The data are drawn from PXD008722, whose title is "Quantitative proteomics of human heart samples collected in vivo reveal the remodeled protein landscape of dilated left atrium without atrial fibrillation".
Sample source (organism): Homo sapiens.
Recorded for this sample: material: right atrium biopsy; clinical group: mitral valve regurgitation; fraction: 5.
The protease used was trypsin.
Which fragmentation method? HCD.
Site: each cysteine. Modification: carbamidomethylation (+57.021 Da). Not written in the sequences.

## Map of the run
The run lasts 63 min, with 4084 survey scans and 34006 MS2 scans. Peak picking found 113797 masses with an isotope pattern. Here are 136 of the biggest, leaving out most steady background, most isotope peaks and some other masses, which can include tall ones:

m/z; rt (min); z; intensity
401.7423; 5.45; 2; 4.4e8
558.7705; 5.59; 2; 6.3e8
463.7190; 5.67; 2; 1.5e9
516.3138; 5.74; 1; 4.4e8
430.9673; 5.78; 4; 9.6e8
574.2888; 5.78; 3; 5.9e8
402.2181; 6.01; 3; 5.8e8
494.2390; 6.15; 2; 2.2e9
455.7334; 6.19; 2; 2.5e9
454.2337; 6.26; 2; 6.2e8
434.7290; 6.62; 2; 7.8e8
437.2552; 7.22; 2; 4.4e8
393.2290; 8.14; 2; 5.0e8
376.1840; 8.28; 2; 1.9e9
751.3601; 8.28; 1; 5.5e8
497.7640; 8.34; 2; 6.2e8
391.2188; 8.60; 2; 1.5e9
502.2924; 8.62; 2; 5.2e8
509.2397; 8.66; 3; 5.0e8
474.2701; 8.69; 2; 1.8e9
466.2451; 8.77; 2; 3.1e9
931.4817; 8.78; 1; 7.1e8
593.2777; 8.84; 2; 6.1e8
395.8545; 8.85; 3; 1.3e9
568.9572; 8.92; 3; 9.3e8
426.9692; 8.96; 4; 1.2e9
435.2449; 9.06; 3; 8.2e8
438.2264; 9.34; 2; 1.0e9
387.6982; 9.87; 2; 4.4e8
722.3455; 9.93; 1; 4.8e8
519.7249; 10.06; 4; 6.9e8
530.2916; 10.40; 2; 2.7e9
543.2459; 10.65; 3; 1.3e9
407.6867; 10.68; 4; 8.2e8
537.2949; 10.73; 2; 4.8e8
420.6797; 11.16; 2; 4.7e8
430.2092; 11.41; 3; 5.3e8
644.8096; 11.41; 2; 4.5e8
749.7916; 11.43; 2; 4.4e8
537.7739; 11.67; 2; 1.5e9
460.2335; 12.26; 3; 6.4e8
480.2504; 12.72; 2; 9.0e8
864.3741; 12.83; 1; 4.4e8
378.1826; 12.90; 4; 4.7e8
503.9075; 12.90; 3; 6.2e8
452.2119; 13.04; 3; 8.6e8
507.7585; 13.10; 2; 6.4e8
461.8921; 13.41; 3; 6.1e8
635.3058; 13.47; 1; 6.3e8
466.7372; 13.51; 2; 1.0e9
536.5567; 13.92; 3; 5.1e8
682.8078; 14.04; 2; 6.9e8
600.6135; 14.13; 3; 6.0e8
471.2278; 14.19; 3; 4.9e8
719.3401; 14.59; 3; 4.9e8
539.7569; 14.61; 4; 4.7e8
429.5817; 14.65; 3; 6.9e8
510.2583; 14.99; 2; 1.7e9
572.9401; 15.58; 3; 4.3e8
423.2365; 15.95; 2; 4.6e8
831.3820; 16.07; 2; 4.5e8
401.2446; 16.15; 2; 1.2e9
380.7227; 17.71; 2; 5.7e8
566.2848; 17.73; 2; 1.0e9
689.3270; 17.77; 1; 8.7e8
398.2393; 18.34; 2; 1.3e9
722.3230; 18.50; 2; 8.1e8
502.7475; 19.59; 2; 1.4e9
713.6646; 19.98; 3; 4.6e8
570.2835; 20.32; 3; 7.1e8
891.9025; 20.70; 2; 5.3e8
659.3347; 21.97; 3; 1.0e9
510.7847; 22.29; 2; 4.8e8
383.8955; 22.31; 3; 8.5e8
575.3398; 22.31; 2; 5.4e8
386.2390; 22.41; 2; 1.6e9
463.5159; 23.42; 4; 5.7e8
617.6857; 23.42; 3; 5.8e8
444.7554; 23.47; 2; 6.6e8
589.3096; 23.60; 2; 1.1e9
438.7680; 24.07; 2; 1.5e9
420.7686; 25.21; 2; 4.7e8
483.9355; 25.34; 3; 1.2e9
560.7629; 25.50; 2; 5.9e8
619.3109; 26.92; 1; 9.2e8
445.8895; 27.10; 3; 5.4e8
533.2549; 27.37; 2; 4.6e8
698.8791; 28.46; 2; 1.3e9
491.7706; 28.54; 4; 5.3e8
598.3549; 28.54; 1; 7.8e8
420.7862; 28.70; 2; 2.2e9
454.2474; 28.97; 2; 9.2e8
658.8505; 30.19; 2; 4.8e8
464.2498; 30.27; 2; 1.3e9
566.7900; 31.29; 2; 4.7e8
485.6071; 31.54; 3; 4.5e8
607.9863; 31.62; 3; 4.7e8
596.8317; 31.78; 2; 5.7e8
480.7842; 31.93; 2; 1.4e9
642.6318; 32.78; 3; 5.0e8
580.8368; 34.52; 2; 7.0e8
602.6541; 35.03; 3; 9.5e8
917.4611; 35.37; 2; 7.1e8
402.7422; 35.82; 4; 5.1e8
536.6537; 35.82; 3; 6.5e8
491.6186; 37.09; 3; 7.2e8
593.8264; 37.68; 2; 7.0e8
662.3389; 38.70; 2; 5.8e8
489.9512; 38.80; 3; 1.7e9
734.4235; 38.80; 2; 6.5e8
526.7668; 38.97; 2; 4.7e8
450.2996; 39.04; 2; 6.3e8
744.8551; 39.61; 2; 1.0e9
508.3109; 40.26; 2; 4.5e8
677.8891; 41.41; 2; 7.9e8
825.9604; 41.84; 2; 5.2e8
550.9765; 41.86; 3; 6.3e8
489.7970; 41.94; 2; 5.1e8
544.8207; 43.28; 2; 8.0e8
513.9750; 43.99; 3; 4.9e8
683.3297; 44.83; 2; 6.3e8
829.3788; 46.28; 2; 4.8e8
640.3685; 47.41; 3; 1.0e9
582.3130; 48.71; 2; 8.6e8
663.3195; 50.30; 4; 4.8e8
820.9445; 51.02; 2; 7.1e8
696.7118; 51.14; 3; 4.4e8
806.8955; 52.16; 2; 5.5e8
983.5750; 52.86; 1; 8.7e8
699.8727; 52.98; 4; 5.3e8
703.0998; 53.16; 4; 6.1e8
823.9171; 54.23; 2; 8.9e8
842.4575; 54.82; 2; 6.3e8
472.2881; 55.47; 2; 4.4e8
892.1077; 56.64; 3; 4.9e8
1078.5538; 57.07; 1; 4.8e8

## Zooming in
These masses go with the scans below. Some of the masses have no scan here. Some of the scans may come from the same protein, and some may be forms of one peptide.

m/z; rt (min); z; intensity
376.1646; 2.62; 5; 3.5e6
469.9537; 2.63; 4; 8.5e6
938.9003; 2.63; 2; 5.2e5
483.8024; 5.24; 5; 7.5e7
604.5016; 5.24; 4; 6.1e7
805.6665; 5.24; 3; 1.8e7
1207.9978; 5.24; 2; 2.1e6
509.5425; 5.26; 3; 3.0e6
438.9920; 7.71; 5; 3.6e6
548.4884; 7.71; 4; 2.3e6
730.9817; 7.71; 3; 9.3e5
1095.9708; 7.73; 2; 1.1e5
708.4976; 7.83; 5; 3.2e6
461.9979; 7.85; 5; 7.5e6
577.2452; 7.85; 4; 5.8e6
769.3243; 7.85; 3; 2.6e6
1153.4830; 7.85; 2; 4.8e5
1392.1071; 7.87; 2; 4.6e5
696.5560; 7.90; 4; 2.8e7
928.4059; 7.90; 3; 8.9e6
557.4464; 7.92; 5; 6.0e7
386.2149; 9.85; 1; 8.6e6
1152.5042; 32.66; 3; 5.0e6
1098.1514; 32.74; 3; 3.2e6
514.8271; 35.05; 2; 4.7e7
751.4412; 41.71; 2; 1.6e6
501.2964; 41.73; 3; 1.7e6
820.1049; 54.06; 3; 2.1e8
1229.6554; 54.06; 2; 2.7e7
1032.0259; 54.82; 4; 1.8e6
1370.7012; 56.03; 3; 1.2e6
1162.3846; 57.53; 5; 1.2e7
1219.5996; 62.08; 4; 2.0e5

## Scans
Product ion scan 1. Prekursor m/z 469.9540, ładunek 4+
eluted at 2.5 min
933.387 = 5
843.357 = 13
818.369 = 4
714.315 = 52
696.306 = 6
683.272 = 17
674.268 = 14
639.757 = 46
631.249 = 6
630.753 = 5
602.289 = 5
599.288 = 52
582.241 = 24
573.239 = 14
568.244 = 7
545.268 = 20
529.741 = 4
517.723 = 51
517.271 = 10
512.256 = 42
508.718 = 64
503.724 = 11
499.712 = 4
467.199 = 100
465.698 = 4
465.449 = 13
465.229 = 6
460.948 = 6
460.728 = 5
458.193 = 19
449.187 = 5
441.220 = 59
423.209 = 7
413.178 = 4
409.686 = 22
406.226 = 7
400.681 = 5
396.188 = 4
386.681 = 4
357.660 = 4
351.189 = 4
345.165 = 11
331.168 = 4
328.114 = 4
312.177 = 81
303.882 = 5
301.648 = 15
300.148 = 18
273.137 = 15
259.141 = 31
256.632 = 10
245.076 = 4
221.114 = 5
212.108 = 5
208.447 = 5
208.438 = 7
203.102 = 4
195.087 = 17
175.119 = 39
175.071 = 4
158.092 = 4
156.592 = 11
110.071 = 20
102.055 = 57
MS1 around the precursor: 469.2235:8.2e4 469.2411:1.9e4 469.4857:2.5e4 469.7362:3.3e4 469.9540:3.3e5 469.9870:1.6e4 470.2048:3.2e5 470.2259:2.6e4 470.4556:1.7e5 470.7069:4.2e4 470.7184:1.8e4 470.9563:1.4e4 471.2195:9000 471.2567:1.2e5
Peptide: GHRGHGSEDTEDSAEHR, near certain, 99%
Source protein: Sarcoplasmic reticulum histidine-rich calcium-binding protein (HRC, P23327)
Ions assigned:
467.199: b9^2
312.177: y2
508.718: b10-18^2
441.220: y3
102.055: immonium E
599.288: y5
714.315: y6
517.723: b10^2
639.757: b12^2
512.256: y4
175.119: y1
582.241: b11^2
409.686: b8^2
545.268: b5
110.071: immonium H
458.193: b9-18^2
300.148: y5^2
683.272: b13^2
195.087: b2
301.648: b6^2
273.137: b5^2
674.268: b13-18^2
573.239: b11-18^2
465.449: prec-18^4
843.357: y7
156.592: y2^2
345.165: b7^2
256.632: y4^2
517.271: a5
423.209: y3-18
696.306: y6-18
631.249: b12-17^2
630.753: b12-18^2
933.387: b9
212.108: y3-18^2
221.114: y3^2
400.681: b8-18^2
602.289: b6
245.076: int(ED)
351.189: b3
818.369: b8
465.698: prec-17^4
158.092: y1-17
357.660: y6^2
413.178: y7-18^2

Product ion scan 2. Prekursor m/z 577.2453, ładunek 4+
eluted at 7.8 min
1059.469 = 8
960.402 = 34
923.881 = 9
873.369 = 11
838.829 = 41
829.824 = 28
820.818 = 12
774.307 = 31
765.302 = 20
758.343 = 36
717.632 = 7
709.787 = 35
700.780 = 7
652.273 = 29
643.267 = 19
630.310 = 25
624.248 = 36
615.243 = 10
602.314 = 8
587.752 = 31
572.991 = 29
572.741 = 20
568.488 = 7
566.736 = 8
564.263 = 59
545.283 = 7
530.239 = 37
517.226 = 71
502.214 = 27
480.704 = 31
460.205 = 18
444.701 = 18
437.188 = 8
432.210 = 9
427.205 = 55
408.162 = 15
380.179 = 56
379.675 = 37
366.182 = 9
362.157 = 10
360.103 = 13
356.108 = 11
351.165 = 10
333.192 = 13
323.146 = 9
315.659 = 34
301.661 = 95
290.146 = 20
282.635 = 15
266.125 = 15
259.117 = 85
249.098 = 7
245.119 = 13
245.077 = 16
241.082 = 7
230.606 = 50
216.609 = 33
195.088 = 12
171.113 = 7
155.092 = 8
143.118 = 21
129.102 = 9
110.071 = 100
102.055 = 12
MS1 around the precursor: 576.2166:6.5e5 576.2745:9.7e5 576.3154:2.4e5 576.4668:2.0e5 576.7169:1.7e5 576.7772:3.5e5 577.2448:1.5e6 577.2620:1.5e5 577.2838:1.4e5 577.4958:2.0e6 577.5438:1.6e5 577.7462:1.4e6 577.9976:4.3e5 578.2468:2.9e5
Peptide: HQGHGIEEDEDVSDGHHHRD, near certain, 99%
Source protein: Sarcoplasmic reticulum histidine-rich calcium-binding protein (HRC, P23327)
Ions assigned:
110.071: immonium H
259.117: b5^2
517.226: b5
564.263: y4
380.179: b7^2
427.205: y3
230.606: b4^2
838.829: y14^2
530.239: y9^2
379.675: y6^2
624.248: b11^2
758.343: y6
709.787: y12^2
315.659: b6^2
960.402: y8
774.307: y13^2
587.752: y10^2
480.704: y8^2
652.273: y11^2
572.991: prec-17^4
829.824: y14-18^2
502.214: b9^2
630.310: b6
143.118: int(GI-28)
572.741: prec-18^4
290.146: y2
765.302: y13-18^2
643.267: y11-18^2
444.701: b8^2
460.205: b4
245.077: int(ED)
266.125: b2
282.635: y4^2
360.103: int(DED)
102.055: immonium E
195.088: int(GH)
873.369: y7
615.243: b11-18^2
351.165: y5^2
432.210: a4
323.146: b3
923.881: y16^2
566.736: b10^2
1059.469: y9
437.188: y7^2
602.314: a6
700.780: y12-18^2
171.113: int(GI)
249.098: b2-17

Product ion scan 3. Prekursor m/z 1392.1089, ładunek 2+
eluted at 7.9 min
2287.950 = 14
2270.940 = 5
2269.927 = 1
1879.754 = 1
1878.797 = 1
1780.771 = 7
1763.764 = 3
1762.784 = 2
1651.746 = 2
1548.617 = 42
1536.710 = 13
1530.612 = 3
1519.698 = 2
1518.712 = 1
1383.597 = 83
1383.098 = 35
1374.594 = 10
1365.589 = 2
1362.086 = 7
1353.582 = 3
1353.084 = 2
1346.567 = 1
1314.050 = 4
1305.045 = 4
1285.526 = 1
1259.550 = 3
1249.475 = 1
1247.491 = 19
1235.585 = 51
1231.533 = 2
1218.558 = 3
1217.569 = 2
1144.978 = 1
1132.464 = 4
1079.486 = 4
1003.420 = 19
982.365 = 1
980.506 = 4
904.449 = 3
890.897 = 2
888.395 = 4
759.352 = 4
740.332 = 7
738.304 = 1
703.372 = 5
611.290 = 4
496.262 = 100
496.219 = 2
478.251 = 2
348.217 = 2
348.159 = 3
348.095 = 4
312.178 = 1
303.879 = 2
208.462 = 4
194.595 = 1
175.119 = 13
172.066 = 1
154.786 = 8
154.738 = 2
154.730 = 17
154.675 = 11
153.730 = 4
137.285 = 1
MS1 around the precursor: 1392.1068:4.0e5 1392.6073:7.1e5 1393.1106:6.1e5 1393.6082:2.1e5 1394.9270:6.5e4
Against scan 2, the neutral mass is about 477.25 Da heavier. The two peak together, so the shorter may have broken off the longer in the ion source. Moved by the same mass, divided by the ion's charge: scan 2's y3 to 904.449 (y7 here), y6 to 1235.585 (y10 here), y9 to 1536.710 (y13 here), y11^2 to 890.897 (y15^2 here).
Peptide: HQGHGIEEDEDVSDGHHHRDPSHR, near certain, 98%
Source protein: Sarcoplasmic reticulum histidine-rich calcium-binding protein (HRC, P23327)
Ions assigned:
496.262: y4
1383.597: prec-17^2
1235.585: y10
1548.617: b14
1383.098: prec-18^2
1003.420: b9
1247.491: b11
2287.950: b20
175.119: y1
1536.710: y13
1780.771: y15
888.395: b8
611.290: y5
1305.045: b23^2
759.352: b7
1132.464: b10
1259.550: y22^2
1763.764: y15-17
1218.558: y10-17
904.449: y7
1530.612: b14-18
1519.698: y13-17
1762.784: y15-18
478.251: y4-18
890.897: y15^2
1651.746: y14
1217.569: y10-18
1878.797: y16-17
1518.712: y13-18
2269.927: b20-18
312.178: y2
1346.567: b12
1879.754: b17

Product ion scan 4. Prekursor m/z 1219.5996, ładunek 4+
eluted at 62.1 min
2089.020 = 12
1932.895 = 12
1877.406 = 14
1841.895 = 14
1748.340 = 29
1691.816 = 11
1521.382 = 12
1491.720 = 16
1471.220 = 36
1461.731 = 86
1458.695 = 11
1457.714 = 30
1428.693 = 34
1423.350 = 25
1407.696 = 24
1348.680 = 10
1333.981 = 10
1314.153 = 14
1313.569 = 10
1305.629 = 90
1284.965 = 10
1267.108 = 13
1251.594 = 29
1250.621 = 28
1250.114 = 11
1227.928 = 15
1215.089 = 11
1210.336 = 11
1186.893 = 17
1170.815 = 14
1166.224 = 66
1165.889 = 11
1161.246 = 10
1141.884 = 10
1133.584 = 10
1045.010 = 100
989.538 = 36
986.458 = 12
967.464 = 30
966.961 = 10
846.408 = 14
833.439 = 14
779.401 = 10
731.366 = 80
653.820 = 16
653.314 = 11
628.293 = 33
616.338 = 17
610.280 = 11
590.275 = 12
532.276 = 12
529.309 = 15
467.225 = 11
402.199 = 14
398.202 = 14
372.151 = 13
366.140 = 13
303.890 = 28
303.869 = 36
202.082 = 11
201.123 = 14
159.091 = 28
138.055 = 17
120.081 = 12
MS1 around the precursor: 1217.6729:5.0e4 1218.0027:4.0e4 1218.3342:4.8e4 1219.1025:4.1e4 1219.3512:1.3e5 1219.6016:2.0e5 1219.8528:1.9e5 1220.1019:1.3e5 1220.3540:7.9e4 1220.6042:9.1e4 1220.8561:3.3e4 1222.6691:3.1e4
Peptide: no reliable match

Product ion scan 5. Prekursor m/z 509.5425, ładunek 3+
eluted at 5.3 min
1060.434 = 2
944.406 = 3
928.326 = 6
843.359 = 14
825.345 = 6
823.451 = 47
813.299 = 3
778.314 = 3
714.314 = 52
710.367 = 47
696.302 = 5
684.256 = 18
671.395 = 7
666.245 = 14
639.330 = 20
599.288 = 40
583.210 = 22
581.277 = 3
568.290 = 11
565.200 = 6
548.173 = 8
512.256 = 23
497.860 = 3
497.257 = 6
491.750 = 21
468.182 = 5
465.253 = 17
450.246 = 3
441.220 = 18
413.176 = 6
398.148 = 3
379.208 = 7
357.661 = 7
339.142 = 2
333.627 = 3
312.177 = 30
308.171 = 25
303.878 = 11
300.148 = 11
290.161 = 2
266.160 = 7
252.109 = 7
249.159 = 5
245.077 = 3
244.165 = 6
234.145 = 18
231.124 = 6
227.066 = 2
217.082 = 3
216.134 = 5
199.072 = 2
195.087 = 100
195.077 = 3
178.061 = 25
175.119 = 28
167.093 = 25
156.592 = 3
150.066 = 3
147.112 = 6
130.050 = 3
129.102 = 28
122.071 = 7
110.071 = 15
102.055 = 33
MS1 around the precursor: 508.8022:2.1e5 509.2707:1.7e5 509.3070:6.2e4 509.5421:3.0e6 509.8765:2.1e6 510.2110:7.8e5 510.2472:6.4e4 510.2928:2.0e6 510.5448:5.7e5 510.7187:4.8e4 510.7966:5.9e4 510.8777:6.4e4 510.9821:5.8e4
Relative to scan 1, this peptide measures about 350.18 Da lighter. The peaks in common include scan 1's y2^2, y3, y4, y5, y5^2, y6, y6^2 and y7. Shifted by that mass: that scan's b6 to 252.109 (b3 here), b8 to 468.182 (b5 here), b9 to 583.210 (b6 here).
Peptide: GHGSEDTEDSAEHR, near certain, 99%
Source protein: Sarcoplasmic reticulum histidine-rich calcium-binding protein (HRC, P23327)
Ions assigned:
195.087: b2
714.314: y6
599.288: y5
102.055: immonium E
312.177: y2
175.119: y1
167.093: a2
512.256: y4
583.210: b6
441.220: y3
684.256: b7
110.071: immonium H
843.359: y7
666.245: b7-18
300.148: y5^2
252.109: b3
357.661: y6^2
825.345: y7-18
413.176: y7-18^2
928.326: b9
565.200: b6-18
468.182: b5
696.302: y6-18
245.077: int(ED)
944.406: y8
156.592: y2^2
398.148: b8-18^2
217.082: int(SE)
333.627: b7-18^2
581.277: y5-18
813.299: b8
339.142: b4
227.066: int(ED-18)
199.072: int(SE-18)

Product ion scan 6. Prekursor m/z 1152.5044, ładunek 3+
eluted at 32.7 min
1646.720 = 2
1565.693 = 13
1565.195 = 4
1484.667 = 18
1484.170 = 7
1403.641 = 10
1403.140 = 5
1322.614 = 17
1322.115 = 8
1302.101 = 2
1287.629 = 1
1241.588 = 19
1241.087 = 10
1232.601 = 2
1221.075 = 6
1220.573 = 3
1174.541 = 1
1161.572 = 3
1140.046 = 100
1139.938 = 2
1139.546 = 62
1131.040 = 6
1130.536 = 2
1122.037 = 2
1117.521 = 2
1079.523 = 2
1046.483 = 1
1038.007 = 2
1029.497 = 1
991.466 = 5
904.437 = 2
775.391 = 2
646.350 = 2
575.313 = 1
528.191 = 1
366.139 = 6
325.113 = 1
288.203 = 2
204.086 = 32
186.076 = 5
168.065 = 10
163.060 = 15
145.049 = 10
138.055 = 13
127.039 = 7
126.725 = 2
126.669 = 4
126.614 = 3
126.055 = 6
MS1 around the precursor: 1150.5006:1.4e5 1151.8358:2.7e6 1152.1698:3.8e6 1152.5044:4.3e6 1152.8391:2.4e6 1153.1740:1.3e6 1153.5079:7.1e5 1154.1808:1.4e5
Peptide: none found

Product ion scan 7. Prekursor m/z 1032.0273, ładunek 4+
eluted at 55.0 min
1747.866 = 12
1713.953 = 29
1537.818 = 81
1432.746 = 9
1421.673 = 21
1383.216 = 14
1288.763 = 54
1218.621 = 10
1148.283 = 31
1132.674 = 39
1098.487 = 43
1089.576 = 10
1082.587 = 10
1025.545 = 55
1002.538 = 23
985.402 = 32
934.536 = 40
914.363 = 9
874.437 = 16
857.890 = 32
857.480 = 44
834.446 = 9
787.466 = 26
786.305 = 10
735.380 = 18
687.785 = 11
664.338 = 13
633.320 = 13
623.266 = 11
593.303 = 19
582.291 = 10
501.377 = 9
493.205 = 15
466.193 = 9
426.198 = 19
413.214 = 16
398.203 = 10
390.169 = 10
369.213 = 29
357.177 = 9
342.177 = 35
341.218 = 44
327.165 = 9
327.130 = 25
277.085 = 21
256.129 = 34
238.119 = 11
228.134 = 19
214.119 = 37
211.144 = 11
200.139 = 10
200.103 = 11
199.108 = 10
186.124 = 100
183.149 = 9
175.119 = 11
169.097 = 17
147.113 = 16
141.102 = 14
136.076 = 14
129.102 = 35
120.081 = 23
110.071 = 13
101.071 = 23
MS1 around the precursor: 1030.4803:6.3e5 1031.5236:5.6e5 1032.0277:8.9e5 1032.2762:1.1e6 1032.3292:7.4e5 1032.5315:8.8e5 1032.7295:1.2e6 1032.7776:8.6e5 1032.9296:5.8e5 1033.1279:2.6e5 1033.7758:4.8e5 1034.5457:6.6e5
Peptide: NVQAEEM[Oxidation]VEFSSGLKGMSLNLEPDNVGVVVFGNDKLIK via the M+2 peak, toss-up, 55%; alternatively NVQAEEMVEFSSGLKGM[Oxidation]SLNLEPDNVGVVVFGNDKLIK via the M+2 peak, long shot, 35%
Too few site-determining ions to place the modification firmly.
Source protein: ATP synthase F(1) complex subunit alpha, mitochondrial (ATP5F1A, P25705)
Ions assigned under the best match:
186.124: a2
1288.763: y12
341.218: int(LNL)
857.480: y16^2
934.536: y8
1132.674: y10
214.119: b2
342.177: b3
129.102: y1-18
1713.953: y16
787.466: y7
327.130: int(PDN)
101.071: immonium Q
120.081: immonium F
426.198: int(PDNV)
413.214: b4
147.113: y1
582.291: int(PDNVGV)
501.377: y4
357.177: int(NLE)

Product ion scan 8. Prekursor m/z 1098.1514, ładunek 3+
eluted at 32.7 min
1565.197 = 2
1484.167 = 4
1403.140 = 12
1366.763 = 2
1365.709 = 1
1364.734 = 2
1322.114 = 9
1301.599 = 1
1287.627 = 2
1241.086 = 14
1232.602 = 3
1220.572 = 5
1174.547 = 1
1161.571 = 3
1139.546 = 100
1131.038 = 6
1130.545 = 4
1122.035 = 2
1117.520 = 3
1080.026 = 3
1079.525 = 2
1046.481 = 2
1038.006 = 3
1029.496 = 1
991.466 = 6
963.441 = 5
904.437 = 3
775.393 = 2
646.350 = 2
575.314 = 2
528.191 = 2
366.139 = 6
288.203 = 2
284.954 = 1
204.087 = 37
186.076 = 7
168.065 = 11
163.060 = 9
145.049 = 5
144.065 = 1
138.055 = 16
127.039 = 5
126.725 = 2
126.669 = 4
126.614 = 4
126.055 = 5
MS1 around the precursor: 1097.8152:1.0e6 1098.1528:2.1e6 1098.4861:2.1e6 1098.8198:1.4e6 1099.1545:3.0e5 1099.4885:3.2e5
Peptide: unknown

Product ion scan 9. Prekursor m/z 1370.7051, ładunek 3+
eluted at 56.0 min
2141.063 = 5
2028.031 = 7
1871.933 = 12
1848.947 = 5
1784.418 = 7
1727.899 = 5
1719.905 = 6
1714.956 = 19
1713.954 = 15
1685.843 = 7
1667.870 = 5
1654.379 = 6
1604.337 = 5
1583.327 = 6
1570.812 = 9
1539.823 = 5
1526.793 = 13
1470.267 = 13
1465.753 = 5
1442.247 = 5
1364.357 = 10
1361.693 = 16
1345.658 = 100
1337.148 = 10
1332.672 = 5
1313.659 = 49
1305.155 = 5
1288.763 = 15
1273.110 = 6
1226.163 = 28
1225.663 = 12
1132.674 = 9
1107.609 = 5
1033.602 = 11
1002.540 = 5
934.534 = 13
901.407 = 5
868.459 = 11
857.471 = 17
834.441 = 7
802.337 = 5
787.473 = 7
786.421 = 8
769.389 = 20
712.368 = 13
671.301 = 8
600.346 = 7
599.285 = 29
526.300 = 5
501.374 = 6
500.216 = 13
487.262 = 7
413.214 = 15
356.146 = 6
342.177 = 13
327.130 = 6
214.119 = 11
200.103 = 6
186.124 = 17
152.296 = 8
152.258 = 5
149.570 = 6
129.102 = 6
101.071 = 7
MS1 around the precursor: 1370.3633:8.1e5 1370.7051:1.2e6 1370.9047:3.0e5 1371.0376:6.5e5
Peptide: NVQAEEMVEFSSGLKGMSLNLEPDNVGVVVFGNDKLIK via the M+3 peak, toss-up, 60%; alternatively NVQAEEMVEFSSGLKGMSLN[Deamidated]LEPDNVGVVVFGNDKLIK via the M+2 peak, long shot, 30%
A deamidated peptide is hard to tell from a heavier isotope of the unmodified one.
Source protein: ATP synthase F(1) complex subunit alpha, mitochondrial (ATP5F1A, P25705)
Ions assigned under the best match:
1714.956: y16 iso1
186.124: a2
1288.763: y12
1713.954: y16
413.214: b4
342.177: b3
934.534: y8
214.119: b2
1033.602: y9
1132.674: y10
671.301: b6
787.473: y7
101.071: immonium Q
501.374: y4
129.102: y1-18
327.130: int(PDN)
802.337: b7
901.407: b8

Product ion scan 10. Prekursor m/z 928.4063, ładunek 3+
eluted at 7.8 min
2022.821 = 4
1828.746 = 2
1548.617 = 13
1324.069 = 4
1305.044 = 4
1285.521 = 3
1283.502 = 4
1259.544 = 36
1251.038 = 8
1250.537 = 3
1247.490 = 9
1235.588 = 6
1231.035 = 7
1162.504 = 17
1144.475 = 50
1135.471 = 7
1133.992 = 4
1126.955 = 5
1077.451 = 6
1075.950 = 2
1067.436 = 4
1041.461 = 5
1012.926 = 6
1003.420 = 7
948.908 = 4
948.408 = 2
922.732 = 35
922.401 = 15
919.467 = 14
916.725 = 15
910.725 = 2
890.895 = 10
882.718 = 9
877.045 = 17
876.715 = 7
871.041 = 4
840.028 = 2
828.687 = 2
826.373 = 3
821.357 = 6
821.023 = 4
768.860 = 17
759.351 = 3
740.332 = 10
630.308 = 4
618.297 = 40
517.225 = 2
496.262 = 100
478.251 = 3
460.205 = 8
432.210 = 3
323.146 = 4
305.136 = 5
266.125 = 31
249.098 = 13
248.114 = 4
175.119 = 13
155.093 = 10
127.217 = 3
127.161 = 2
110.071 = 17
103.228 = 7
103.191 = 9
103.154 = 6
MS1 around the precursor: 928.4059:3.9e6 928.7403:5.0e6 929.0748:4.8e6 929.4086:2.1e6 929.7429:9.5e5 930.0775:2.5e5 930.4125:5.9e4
The same neutral mass as scan 3, at another charge and at about the same time. Shared peaks include that scan's b11, b14, b23^2, y1, y4, y10, y15^2 and y22^2.
Peptide: HQGHGIEEDEDVSDGHHHRDPSHR, near certain, 99%
Source protein: Sarcoplasmic reticulum histidine-rich calcium-binding protein (HRC, P23327)
Ions assigned:
496.262: y4
1144.475: b20^2
618.297: y10^2
1259.544: y22^2
922.732: prec-17^3
266.125: b2
110.071: immonium H
1162.504: y20^2
768.860: y13^2
922.401: prec-18^3
175.119: y1
249.098: b2-17
1548.617: b14
890.895: y15^2
882.718: y23^3
1247.490: b11
1251.038: y22-17^2
460.205: b4
1003.420: b9
1135.471: b20-18^2
1231.035: y21^2
821.357: y21^3 iso1
1077.451: y18^2
1012.926: y17^2
1235.588: y10
305.136: b3-18
323.146: b3
248.114: b2-18
630.308: b6
1305.044: b23^2
821.023: y21^3
1133.992: y19^2
948.908: y16^2 iso1
826.373: y14^2
1250.537: y22-18^2
432.210: a4
759.351: b7
478.251: y4-18
517.225: b5
840.028: y22^3
948.408: y16^2

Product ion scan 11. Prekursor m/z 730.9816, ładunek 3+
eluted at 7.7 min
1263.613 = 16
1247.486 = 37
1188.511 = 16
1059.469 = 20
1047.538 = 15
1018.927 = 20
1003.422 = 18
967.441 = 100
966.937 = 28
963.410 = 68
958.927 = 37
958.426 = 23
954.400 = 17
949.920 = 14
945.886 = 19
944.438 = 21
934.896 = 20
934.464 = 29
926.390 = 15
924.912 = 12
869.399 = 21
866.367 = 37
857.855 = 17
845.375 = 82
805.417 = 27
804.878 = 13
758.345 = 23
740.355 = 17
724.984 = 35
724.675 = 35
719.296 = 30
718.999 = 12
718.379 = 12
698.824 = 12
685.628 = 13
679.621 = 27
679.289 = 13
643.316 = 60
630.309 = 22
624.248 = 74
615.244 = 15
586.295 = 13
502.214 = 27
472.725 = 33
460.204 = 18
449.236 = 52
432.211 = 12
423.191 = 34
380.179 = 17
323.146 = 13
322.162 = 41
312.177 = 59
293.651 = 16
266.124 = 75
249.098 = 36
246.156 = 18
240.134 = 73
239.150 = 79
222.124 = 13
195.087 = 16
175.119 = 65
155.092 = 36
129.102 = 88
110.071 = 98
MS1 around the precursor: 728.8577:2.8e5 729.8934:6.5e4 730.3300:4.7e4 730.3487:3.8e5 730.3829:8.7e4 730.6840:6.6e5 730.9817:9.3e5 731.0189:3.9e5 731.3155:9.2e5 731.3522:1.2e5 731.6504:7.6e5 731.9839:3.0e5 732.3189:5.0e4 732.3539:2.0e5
Compared with scan 2, this peptide measures about 115.03 Da lighter. Shared peaks include that scan's b2, b3, b4, b6, b7^2, b9^2 and b11^2. Shifted by that mass, divided by the ion's charge: scan 2's y2 to 175.119 (y1 here), y3 to 312.177 (y2 here), y4 to 449.236 (y3 here), y5^2 to 293.651 (y4^2 here), y6 to 643.316 (y5 here).
Peptide: HQGHGIEEDEDVSDGHHHR, near certain, 99%
Source protein: Sarcoplasmic reticulum histidine-rich calcium-binding protein (HRC, P23327)
Ions assigned:
110.071: immonium H
845.375: y7
266.124: b2
624.248: b11^2
963.410: y17^2
175.119: y1
643.316: y5
312.177: y2
449.236: y3
322.162: y5^2
866.367: y15^2
1247.486: b11
249.098: b2-17
724.984: prec-18^3
423.191: y7^2
472.725: y8^2
502.214: b9^2
758.345: y6
630.309: b6
944.438: y8
1018.927: y18-17^2
1059.469: y9
934.896: y16^2
1003.422: b9
460.204: b4
954.400: y17-18^2
857.855: y15-17^2
380.179: b7^2
195.087: int(GH)
1188.511: y10
293.651: y4^2
615.244: b11-18^2
926.390: y16-17^2
586.295: y4
323.146: b3
432.211: y3-17

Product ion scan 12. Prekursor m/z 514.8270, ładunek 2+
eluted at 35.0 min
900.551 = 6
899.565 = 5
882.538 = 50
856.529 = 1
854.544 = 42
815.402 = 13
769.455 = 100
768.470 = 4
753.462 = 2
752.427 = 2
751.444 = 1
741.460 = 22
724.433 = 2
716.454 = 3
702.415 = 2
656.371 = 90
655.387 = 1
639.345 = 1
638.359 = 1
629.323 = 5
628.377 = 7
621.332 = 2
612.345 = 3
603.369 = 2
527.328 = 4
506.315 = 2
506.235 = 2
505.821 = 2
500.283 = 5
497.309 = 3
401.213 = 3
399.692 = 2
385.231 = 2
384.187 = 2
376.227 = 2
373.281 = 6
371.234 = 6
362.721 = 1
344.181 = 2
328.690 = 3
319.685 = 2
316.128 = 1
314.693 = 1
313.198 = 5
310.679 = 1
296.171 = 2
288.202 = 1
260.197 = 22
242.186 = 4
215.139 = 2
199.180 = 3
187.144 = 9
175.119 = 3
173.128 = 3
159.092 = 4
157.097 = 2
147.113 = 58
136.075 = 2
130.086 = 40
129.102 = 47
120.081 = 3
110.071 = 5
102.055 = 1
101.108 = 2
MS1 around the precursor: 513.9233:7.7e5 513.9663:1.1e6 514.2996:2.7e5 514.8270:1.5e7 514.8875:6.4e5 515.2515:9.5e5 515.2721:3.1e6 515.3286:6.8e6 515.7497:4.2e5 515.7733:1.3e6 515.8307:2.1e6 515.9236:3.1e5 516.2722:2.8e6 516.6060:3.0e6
Peptide: GVRLTELLK, near certain, 99%
Source protein: ATP synthase F(1) complex subunit alpha, mitochondrial (ATP5F1A, P25705)
Ions assigned:
769.455: b7
656.371: b6
147.113: y1
882.538: b8
129.102: a2
854.544: y7-18
130.086: y1-17
260.197: y2
741.460: a7
187.144: int(LT-28)
628.377: a6
373.281: y3
313.198: b3
500.283: int(RLTE)
242.186: y2-18
527.328: b5
716.454: y6
328.690: b6^2
157.097: b2
385.231: b7^2
215.139: int(LT)
319.685: b6-18^2
296.171: b3-17
506.315: prec-17^2
505.821: prec-18^2
752.427: b7-17
603.369: y5
344.181: int(LTE)
101.108: immonium K
376.227: b7-18^2
102.055: immonium E
638.359: b6-18
751.444: b7-18
639.345: b6-17

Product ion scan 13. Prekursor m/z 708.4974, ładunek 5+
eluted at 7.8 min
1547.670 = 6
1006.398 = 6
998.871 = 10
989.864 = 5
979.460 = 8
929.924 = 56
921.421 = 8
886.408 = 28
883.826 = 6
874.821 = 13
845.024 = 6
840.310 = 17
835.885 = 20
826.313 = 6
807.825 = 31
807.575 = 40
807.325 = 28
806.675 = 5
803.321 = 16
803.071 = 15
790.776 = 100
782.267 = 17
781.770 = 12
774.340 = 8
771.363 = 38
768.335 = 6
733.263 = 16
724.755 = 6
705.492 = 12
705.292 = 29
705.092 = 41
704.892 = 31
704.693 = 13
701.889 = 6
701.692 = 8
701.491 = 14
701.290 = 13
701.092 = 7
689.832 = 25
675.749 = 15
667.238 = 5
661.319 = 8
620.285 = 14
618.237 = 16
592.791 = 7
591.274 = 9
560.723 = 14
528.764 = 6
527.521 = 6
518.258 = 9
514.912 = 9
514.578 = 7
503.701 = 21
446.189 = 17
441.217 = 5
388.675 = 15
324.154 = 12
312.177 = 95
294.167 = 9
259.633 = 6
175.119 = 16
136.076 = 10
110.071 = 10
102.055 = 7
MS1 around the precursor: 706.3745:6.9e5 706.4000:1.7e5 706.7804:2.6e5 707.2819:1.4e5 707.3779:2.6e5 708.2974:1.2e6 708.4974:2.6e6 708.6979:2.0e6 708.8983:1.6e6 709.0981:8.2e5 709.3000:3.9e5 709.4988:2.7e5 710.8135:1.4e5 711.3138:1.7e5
Peptide: HRSHEEDDNDDDDVSTEYGHQAHRHQDHR via the M+1 peak, near certain, 99%
Source protein: Sarcoplasmic reticulum histidine-rich calcium-binding protein (HRC, P23327)
Ions assigned:
790.776: b13^2
312.177: y2
929.924: y15^2
705.092: prec-17^5 iso1
771.363: y12^2
704.892: prec-17^5
705.292: prec-17^5 iso2
886.408: y14^2
689.832: y11^2
503.701: b8^2
835.885: y13^2
840.310: b14^2
446.189: b7^2
782.267: b13-17^2
175.119: y1
733.263: b12^2
618.237: b10^2
388.675: b6^2
675.749: b11^2
560.723: b9^2
620.285: y15^3
874.821: b15-18^2
704.693: prec-18^5
324.154: b5^2
781.770: b13-18^2
705.492: prec-17^5 iso3
136.076: immonium Y
110.071: immonium H
998.871: b17^2
518.258: b4
294.167: b2
591.274: y14^3
514.912: y12^3 iso1
661.319: y10^2
979.460: y16^2
592.791: y9^2
514.578: y12^3
102.055: immonium E
883.826: b15^2
527.521: b13^3
528.764: y8^2
724.755: b12-17^2
259.633: b4^2
1006.398: b8
768.335: y19^3
441.217: y10^3
989.864: b17-18^2
806.675: y20^3
667.238: b11-17^2

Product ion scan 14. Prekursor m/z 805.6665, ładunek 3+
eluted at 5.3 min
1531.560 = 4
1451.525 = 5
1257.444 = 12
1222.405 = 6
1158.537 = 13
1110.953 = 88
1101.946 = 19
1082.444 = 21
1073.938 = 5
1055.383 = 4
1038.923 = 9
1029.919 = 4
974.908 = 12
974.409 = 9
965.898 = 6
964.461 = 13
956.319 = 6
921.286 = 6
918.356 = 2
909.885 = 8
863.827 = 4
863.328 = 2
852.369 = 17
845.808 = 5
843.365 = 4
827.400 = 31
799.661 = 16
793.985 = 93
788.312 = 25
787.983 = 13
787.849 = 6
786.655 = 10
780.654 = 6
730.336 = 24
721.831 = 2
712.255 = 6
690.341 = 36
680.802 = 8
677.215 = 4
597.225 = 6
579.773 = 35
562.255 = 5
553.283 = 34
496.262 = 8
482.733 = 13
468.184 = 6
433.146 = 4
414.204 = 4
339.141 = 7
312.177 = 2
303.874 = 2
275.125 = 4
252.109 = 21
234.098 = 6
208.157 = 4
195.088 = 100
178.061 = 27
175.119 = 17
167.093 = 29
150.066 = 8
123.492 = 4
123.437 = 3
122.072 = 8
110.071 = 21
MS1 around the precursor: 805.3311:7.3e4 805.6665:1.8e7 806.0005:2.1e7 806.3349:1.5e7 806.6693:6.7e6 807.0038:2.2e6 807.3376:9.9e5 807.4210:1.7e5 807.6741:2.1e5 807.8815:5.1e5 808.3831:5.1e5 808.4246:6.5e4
Peptide: GHGSEEDEDVSDGHHHHGPSHR, near certain, 99%
Source protein: Sarcoplasmic reticulum histidine-rich calcium-binding protein (HRC, P23327)
Ions assigned:
195.088: b2
1110.953: y20^2
690.341: y6
579.773: y10^2
553.283: y5
827.400: y7
167.093: a2
730.336: y13^2
1082.444: y19^2
110.071: immonium H
252.109: b3
1101.946: y20-18^2
175.119: y1
852.369: y15^2
799.661: prec-18^3
482.733: y8^2
964.461: y8
1158.537: y10
974.908: y17^2 iso1
1257.444: b12
786.655: y21^3
1038.923: y18^2
974.409: y17^2
496.262: y4
909.885: y16^2
680.802: y12^2
339.141: b4
468.184: b5
712.255: b7
956.319: b9
787.849: y14^2
597.225: b6
965.898: y17-17^2
234.098: b3-18
1451.525: b14
1073.938: y19-17^2
863.827: b16^2 iso1
843.365: y15-18^2
1029.919: y18-18^2
1055.383: b10
414.204: y7^2
275.125: int(HH)
312.177: y2
863.328: b16^2

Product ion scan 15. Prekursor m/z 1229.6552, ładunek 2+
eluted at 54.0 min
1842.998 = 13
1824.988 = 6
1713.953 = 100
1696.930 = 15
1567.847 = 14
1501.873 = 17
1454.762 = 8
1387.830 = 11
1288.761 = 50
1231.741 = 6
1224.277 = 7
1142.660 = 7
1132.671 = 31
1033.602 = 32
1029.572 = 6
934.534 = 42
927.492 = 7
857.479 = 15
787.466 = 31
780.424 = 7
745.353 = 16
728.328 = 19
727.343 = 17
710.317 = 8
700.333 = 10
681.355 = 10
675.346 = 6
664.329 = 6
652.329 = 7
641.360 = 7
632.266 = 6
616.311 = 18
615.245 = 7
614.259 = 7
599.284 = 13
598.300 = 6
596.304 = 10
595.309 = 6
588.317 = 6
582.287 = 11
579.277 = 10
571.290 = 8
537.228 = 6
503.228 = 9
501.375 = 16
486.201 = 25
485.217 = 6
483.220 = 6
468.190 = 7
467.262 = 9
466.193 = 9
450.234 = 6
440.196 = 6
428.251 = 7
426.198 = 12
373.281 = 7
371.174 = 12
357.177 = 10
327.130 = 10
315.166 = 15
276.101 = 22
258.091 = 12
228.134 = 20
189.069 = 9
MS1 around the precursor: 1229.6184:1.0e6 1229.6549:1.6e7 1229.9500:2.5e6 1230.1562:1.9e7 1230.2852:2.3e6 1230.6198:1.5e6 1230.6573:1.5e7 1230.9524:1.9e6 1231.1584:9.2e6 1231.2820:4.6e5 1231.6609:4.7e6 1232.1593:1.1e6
Peptide: GMSLNLEPDNVGVVVFGNDKLIK, near certain, 99%
Source protein: ATP synthase F(1) complex subunit alpha, mitochondrial (ATP5F1A, P25705)
Ions assigned:
1713.953: y16
1288.761: y12
934.534: y8
1033.602: y9
787.466: y7
1132.671: y10
486.201: b5-17
276.101: b3
228.134: int(LN)
728.328: b7-17
616.311: b6
1501.873: y14
727.343: b7-18
501.375: y4
745.353: b7
315.166: int(SLN)
857.479: y16^2
1696.930: y16-17
1842.998: y17
599.284: b6-17
426.198: int(PDNV)
258.091: b3-18
371.174: b4-18
1387.830: y13
582.287: int(PDNVGV)
357.177: int(NLE)
327.130: int(PDN)
503.228: b5
189.069: b2
428.251: int(SLNL)
373.281: y3
483.220: int(PDNVG)
598.300: b6-18
1824.988: y17-18
485.217: b5-18
588.317: a6
1231.741: y11

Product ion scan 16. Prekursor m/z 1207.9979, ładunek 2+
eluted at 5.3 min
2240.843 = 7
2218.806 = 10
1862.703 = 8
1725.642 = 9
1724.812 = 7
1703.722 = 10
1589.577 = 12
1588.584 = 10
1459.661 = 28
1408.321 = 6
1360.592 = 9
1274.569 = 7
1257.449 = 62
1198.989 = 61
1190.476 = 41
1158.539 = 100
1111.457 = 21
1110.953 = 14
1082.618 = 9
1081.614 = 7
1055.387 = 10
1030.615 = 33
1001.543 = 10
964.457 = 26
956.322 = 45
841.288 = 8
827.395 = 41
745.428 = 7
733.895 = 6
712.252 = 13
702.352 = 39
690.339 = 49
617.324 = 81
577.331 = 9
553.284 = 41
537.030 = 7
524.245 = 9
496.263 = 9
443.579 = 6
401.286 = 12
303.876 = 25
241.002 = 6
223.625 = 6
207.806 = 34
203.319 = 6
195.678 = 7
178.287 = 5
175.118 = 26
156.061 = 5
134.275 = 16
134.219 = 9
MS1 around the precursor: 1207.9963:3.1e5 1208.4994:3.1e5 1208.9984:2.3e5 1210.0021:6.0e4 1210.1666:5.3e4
The same neutral mass as scan 14, at another charge and at about the same time. The peaks in common include that scan's y1, y4, y5, y6, y7, y8, y10 and y20^2.
Peptide: GHGSEEDEDVSDGHHHHGPSHR, near certain, 99%
Source protein: Sarcoplasmic reticulum histidine-rich calcium-binding protein (HRC, P23327)
Ions assigned:
1158.539: y10
1257.449: b12
1198.989: prec-18^2
690.339: y6
956.322: b9
827.395: y7
553.284: y5
1459.661: y13
964.457: y8
175.118: y1
1111.457: y20^2 iso1
1110.953: y20^2
712.252: b7
1589.577: b15 iso1
1055.387: b10
1703.722: y15
1588.584: b15
1360.592: y12
496.263: y4
1725.642: b16
1862.703: b17
841.288: b8
2240.843: b21

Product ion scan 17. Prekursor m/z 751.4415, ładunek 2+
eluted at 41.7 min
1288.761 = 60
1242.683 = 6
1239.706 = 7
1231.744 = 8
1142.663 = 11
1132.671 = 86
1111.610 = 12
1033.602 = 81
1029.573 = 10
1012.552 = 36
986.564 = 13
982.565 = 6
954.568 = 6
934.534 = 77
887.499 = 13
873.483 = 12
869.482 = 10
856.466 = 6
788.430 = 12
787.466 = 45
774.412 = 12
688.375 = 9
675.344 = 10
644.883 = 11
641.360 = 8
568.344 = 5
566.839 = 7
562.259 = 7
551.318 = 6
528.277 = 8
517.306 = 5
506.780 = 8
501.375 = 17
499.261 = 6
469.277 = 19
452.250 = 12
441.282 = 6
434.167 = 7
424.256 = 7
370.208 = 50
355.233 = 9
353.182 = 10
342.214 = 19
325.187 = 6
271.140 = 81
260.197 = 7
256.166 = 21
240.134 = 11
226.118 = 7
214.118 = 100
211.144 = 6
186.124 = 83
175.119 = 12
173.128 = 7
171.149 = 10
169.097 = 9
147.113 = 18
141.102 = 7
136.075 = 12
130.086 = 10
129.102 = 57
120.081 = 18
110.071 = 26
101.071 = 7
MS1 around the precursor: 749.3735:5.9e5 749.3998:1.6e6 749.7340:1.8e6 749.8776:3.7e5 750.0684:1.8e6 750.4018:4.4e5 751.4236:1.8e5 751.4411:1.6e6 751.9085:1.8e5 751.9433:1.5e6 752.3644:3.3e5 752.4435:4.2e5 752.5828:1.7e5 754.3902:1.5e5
Against scan 15, this peptide measures about 956.43 Da lighter. The peaks in common include scan 15's y4, y7, y8, y9, y10, y11 and y12.
Peptide: NVGVVVFGNDKLIK, near certain, 99%
Source protein: ATP synthase F(1) complex subunit alpha, mitochondrial (ATP5F1A, P25705)
Ions assigned:
214.118: b2
1132.671: y10
186.124: a2
1033.602: y9
271.140: b3
934.534: y8
1288.761: y12
129.102: y1-18
370.208: b4
787.466: y7
256.166: int(VGV)
342.214: a4
469.277: b5
147.113: y1
120.081: immonium F
501.375: y4
452.250: b5-17
644.883: y12^2
353.182: b4-17
130.086: y1-17
355.233: int(VGVV)
1231.744: y11
434.167: int(FGND)
566.839: y10^2
260.197: y2
441.282: a5
551.318: b6-17
1242.683: b12
568.344: b6
517.306: y9^2

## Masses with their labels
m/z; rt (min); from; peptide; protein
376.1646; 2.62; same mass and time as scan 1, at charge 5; GHRGHGSEDTEDSAEHR; HRC
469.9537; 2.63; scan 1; GHRGHGSEDTEDSAEHR; HRC
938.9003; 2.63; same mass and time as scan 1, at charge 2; GHRGHGSEDTEDSAEHR; HRC
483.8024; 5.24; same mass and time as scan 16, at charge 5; GHGSEEDEDVSDGHHHHGPSHR; HRC
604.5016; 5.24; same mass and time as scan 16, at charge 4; GHGSEEDEDVSDGHHHHGPSHR; HRC
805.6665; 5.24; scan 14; GHGSEEDEDVSDGHHHHGPSHR; HRC
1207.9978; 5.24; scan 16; GHGSEEDEDVSDGHHHHGPSHR; HRC
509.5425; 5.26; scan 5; GHGSEDTEDSAEHR; HRC
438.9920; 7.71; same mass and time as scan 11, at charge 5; HQGHGIEEDEDVSDGHHHR; HRC
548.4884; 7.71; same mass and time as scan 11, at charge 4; HQGHGIEEDEDVSDGHHHR; HRC
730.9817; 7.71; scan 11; HQGHGIEEDEDVSDGHHHR; HRC
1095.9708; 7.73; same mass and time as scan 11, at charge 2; HQGHGIEEDEDVSDGHHHR; HRC
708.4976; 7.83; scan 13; HRSHEEDDNDDDDVSTEYGHQAHRHQDHR via the M+1 peak; HRC
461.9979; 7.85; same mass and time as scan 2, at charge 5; HQGHGIEEDEDVSDGHHHRD; HRC
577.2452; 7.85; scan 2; HQGHGIEEDEDVSDGHHHRD; HRC
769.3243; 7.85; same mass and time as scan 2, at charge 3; HQGHGIEEDEDVSDGHHHRD; HRC
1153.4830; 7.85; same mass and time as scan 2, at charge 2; HQGHGIEEDEDVSDGHHHRD; HRC
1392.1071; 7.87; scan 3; HQGHGIEEDEDVSDGHHHRDPSHR; HRC
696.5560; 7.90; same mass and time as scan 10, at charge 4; HQGHGIEEDEDVSDGHHHRDPSHR; HRC
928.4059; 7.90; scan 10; HQGHGIEEDEDVSDGHHHRDPSHR; HRC
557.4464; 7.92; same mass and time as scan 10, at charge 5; HQGHGIEEDEDVSDGHHHRDPSHR; HRC
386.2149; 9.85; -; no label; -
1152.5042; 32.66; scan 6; no label; -
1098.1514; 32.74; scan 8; no label; -
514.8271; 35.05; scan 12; GVRLTELLK; ATP5F1A
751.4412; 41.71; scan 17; NVGVVVFGNDKLIK; ATP5F1A
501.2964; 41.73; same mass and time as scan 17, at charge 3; NVGVVVFGNDKLIK; ATP5F1A
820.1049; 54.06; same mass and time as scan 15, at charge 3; GMSLNLEPDNVGVVVFGNDKLIK; ATP5F1A
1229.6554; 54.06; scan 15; GMSLNLEPDNVGVVVFGNDKLIK; ATP5F1A
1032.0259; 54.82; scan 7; NVQAEEM[Oxidation]VEFSSGLKGMSLNLEPDNVGVVVFGNDKLIK via the M+2 peak (site uncertain); ATP5F1A
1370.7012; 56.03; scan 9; NVQAEEMVEFSSGLKGMSLNLEPDNVGVVVFGNDKLIK via the M+3 peak (uncertain); ATP5F1A
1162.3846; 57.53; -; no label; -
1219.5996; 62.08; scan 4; no label; -

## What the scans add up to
- Scans 1, 2, 3, 5, 10, 11, 13, 14 and 16: 7 peptides of Sarcoplasmic reticulum histidine-rich calcium-binding protein (HRC, P23327). These scans cover residues 133-149, 218-239 and 273-325 of its 699 residues.
- Scans 7, 9, 12, 15 and 17: 4 peptides of ATP synthase F(1) complex subunit alpha, mitochondrial (ATP5F1A, P25705). These scans cover residues 89-126 and 464-472 of its 553 residues.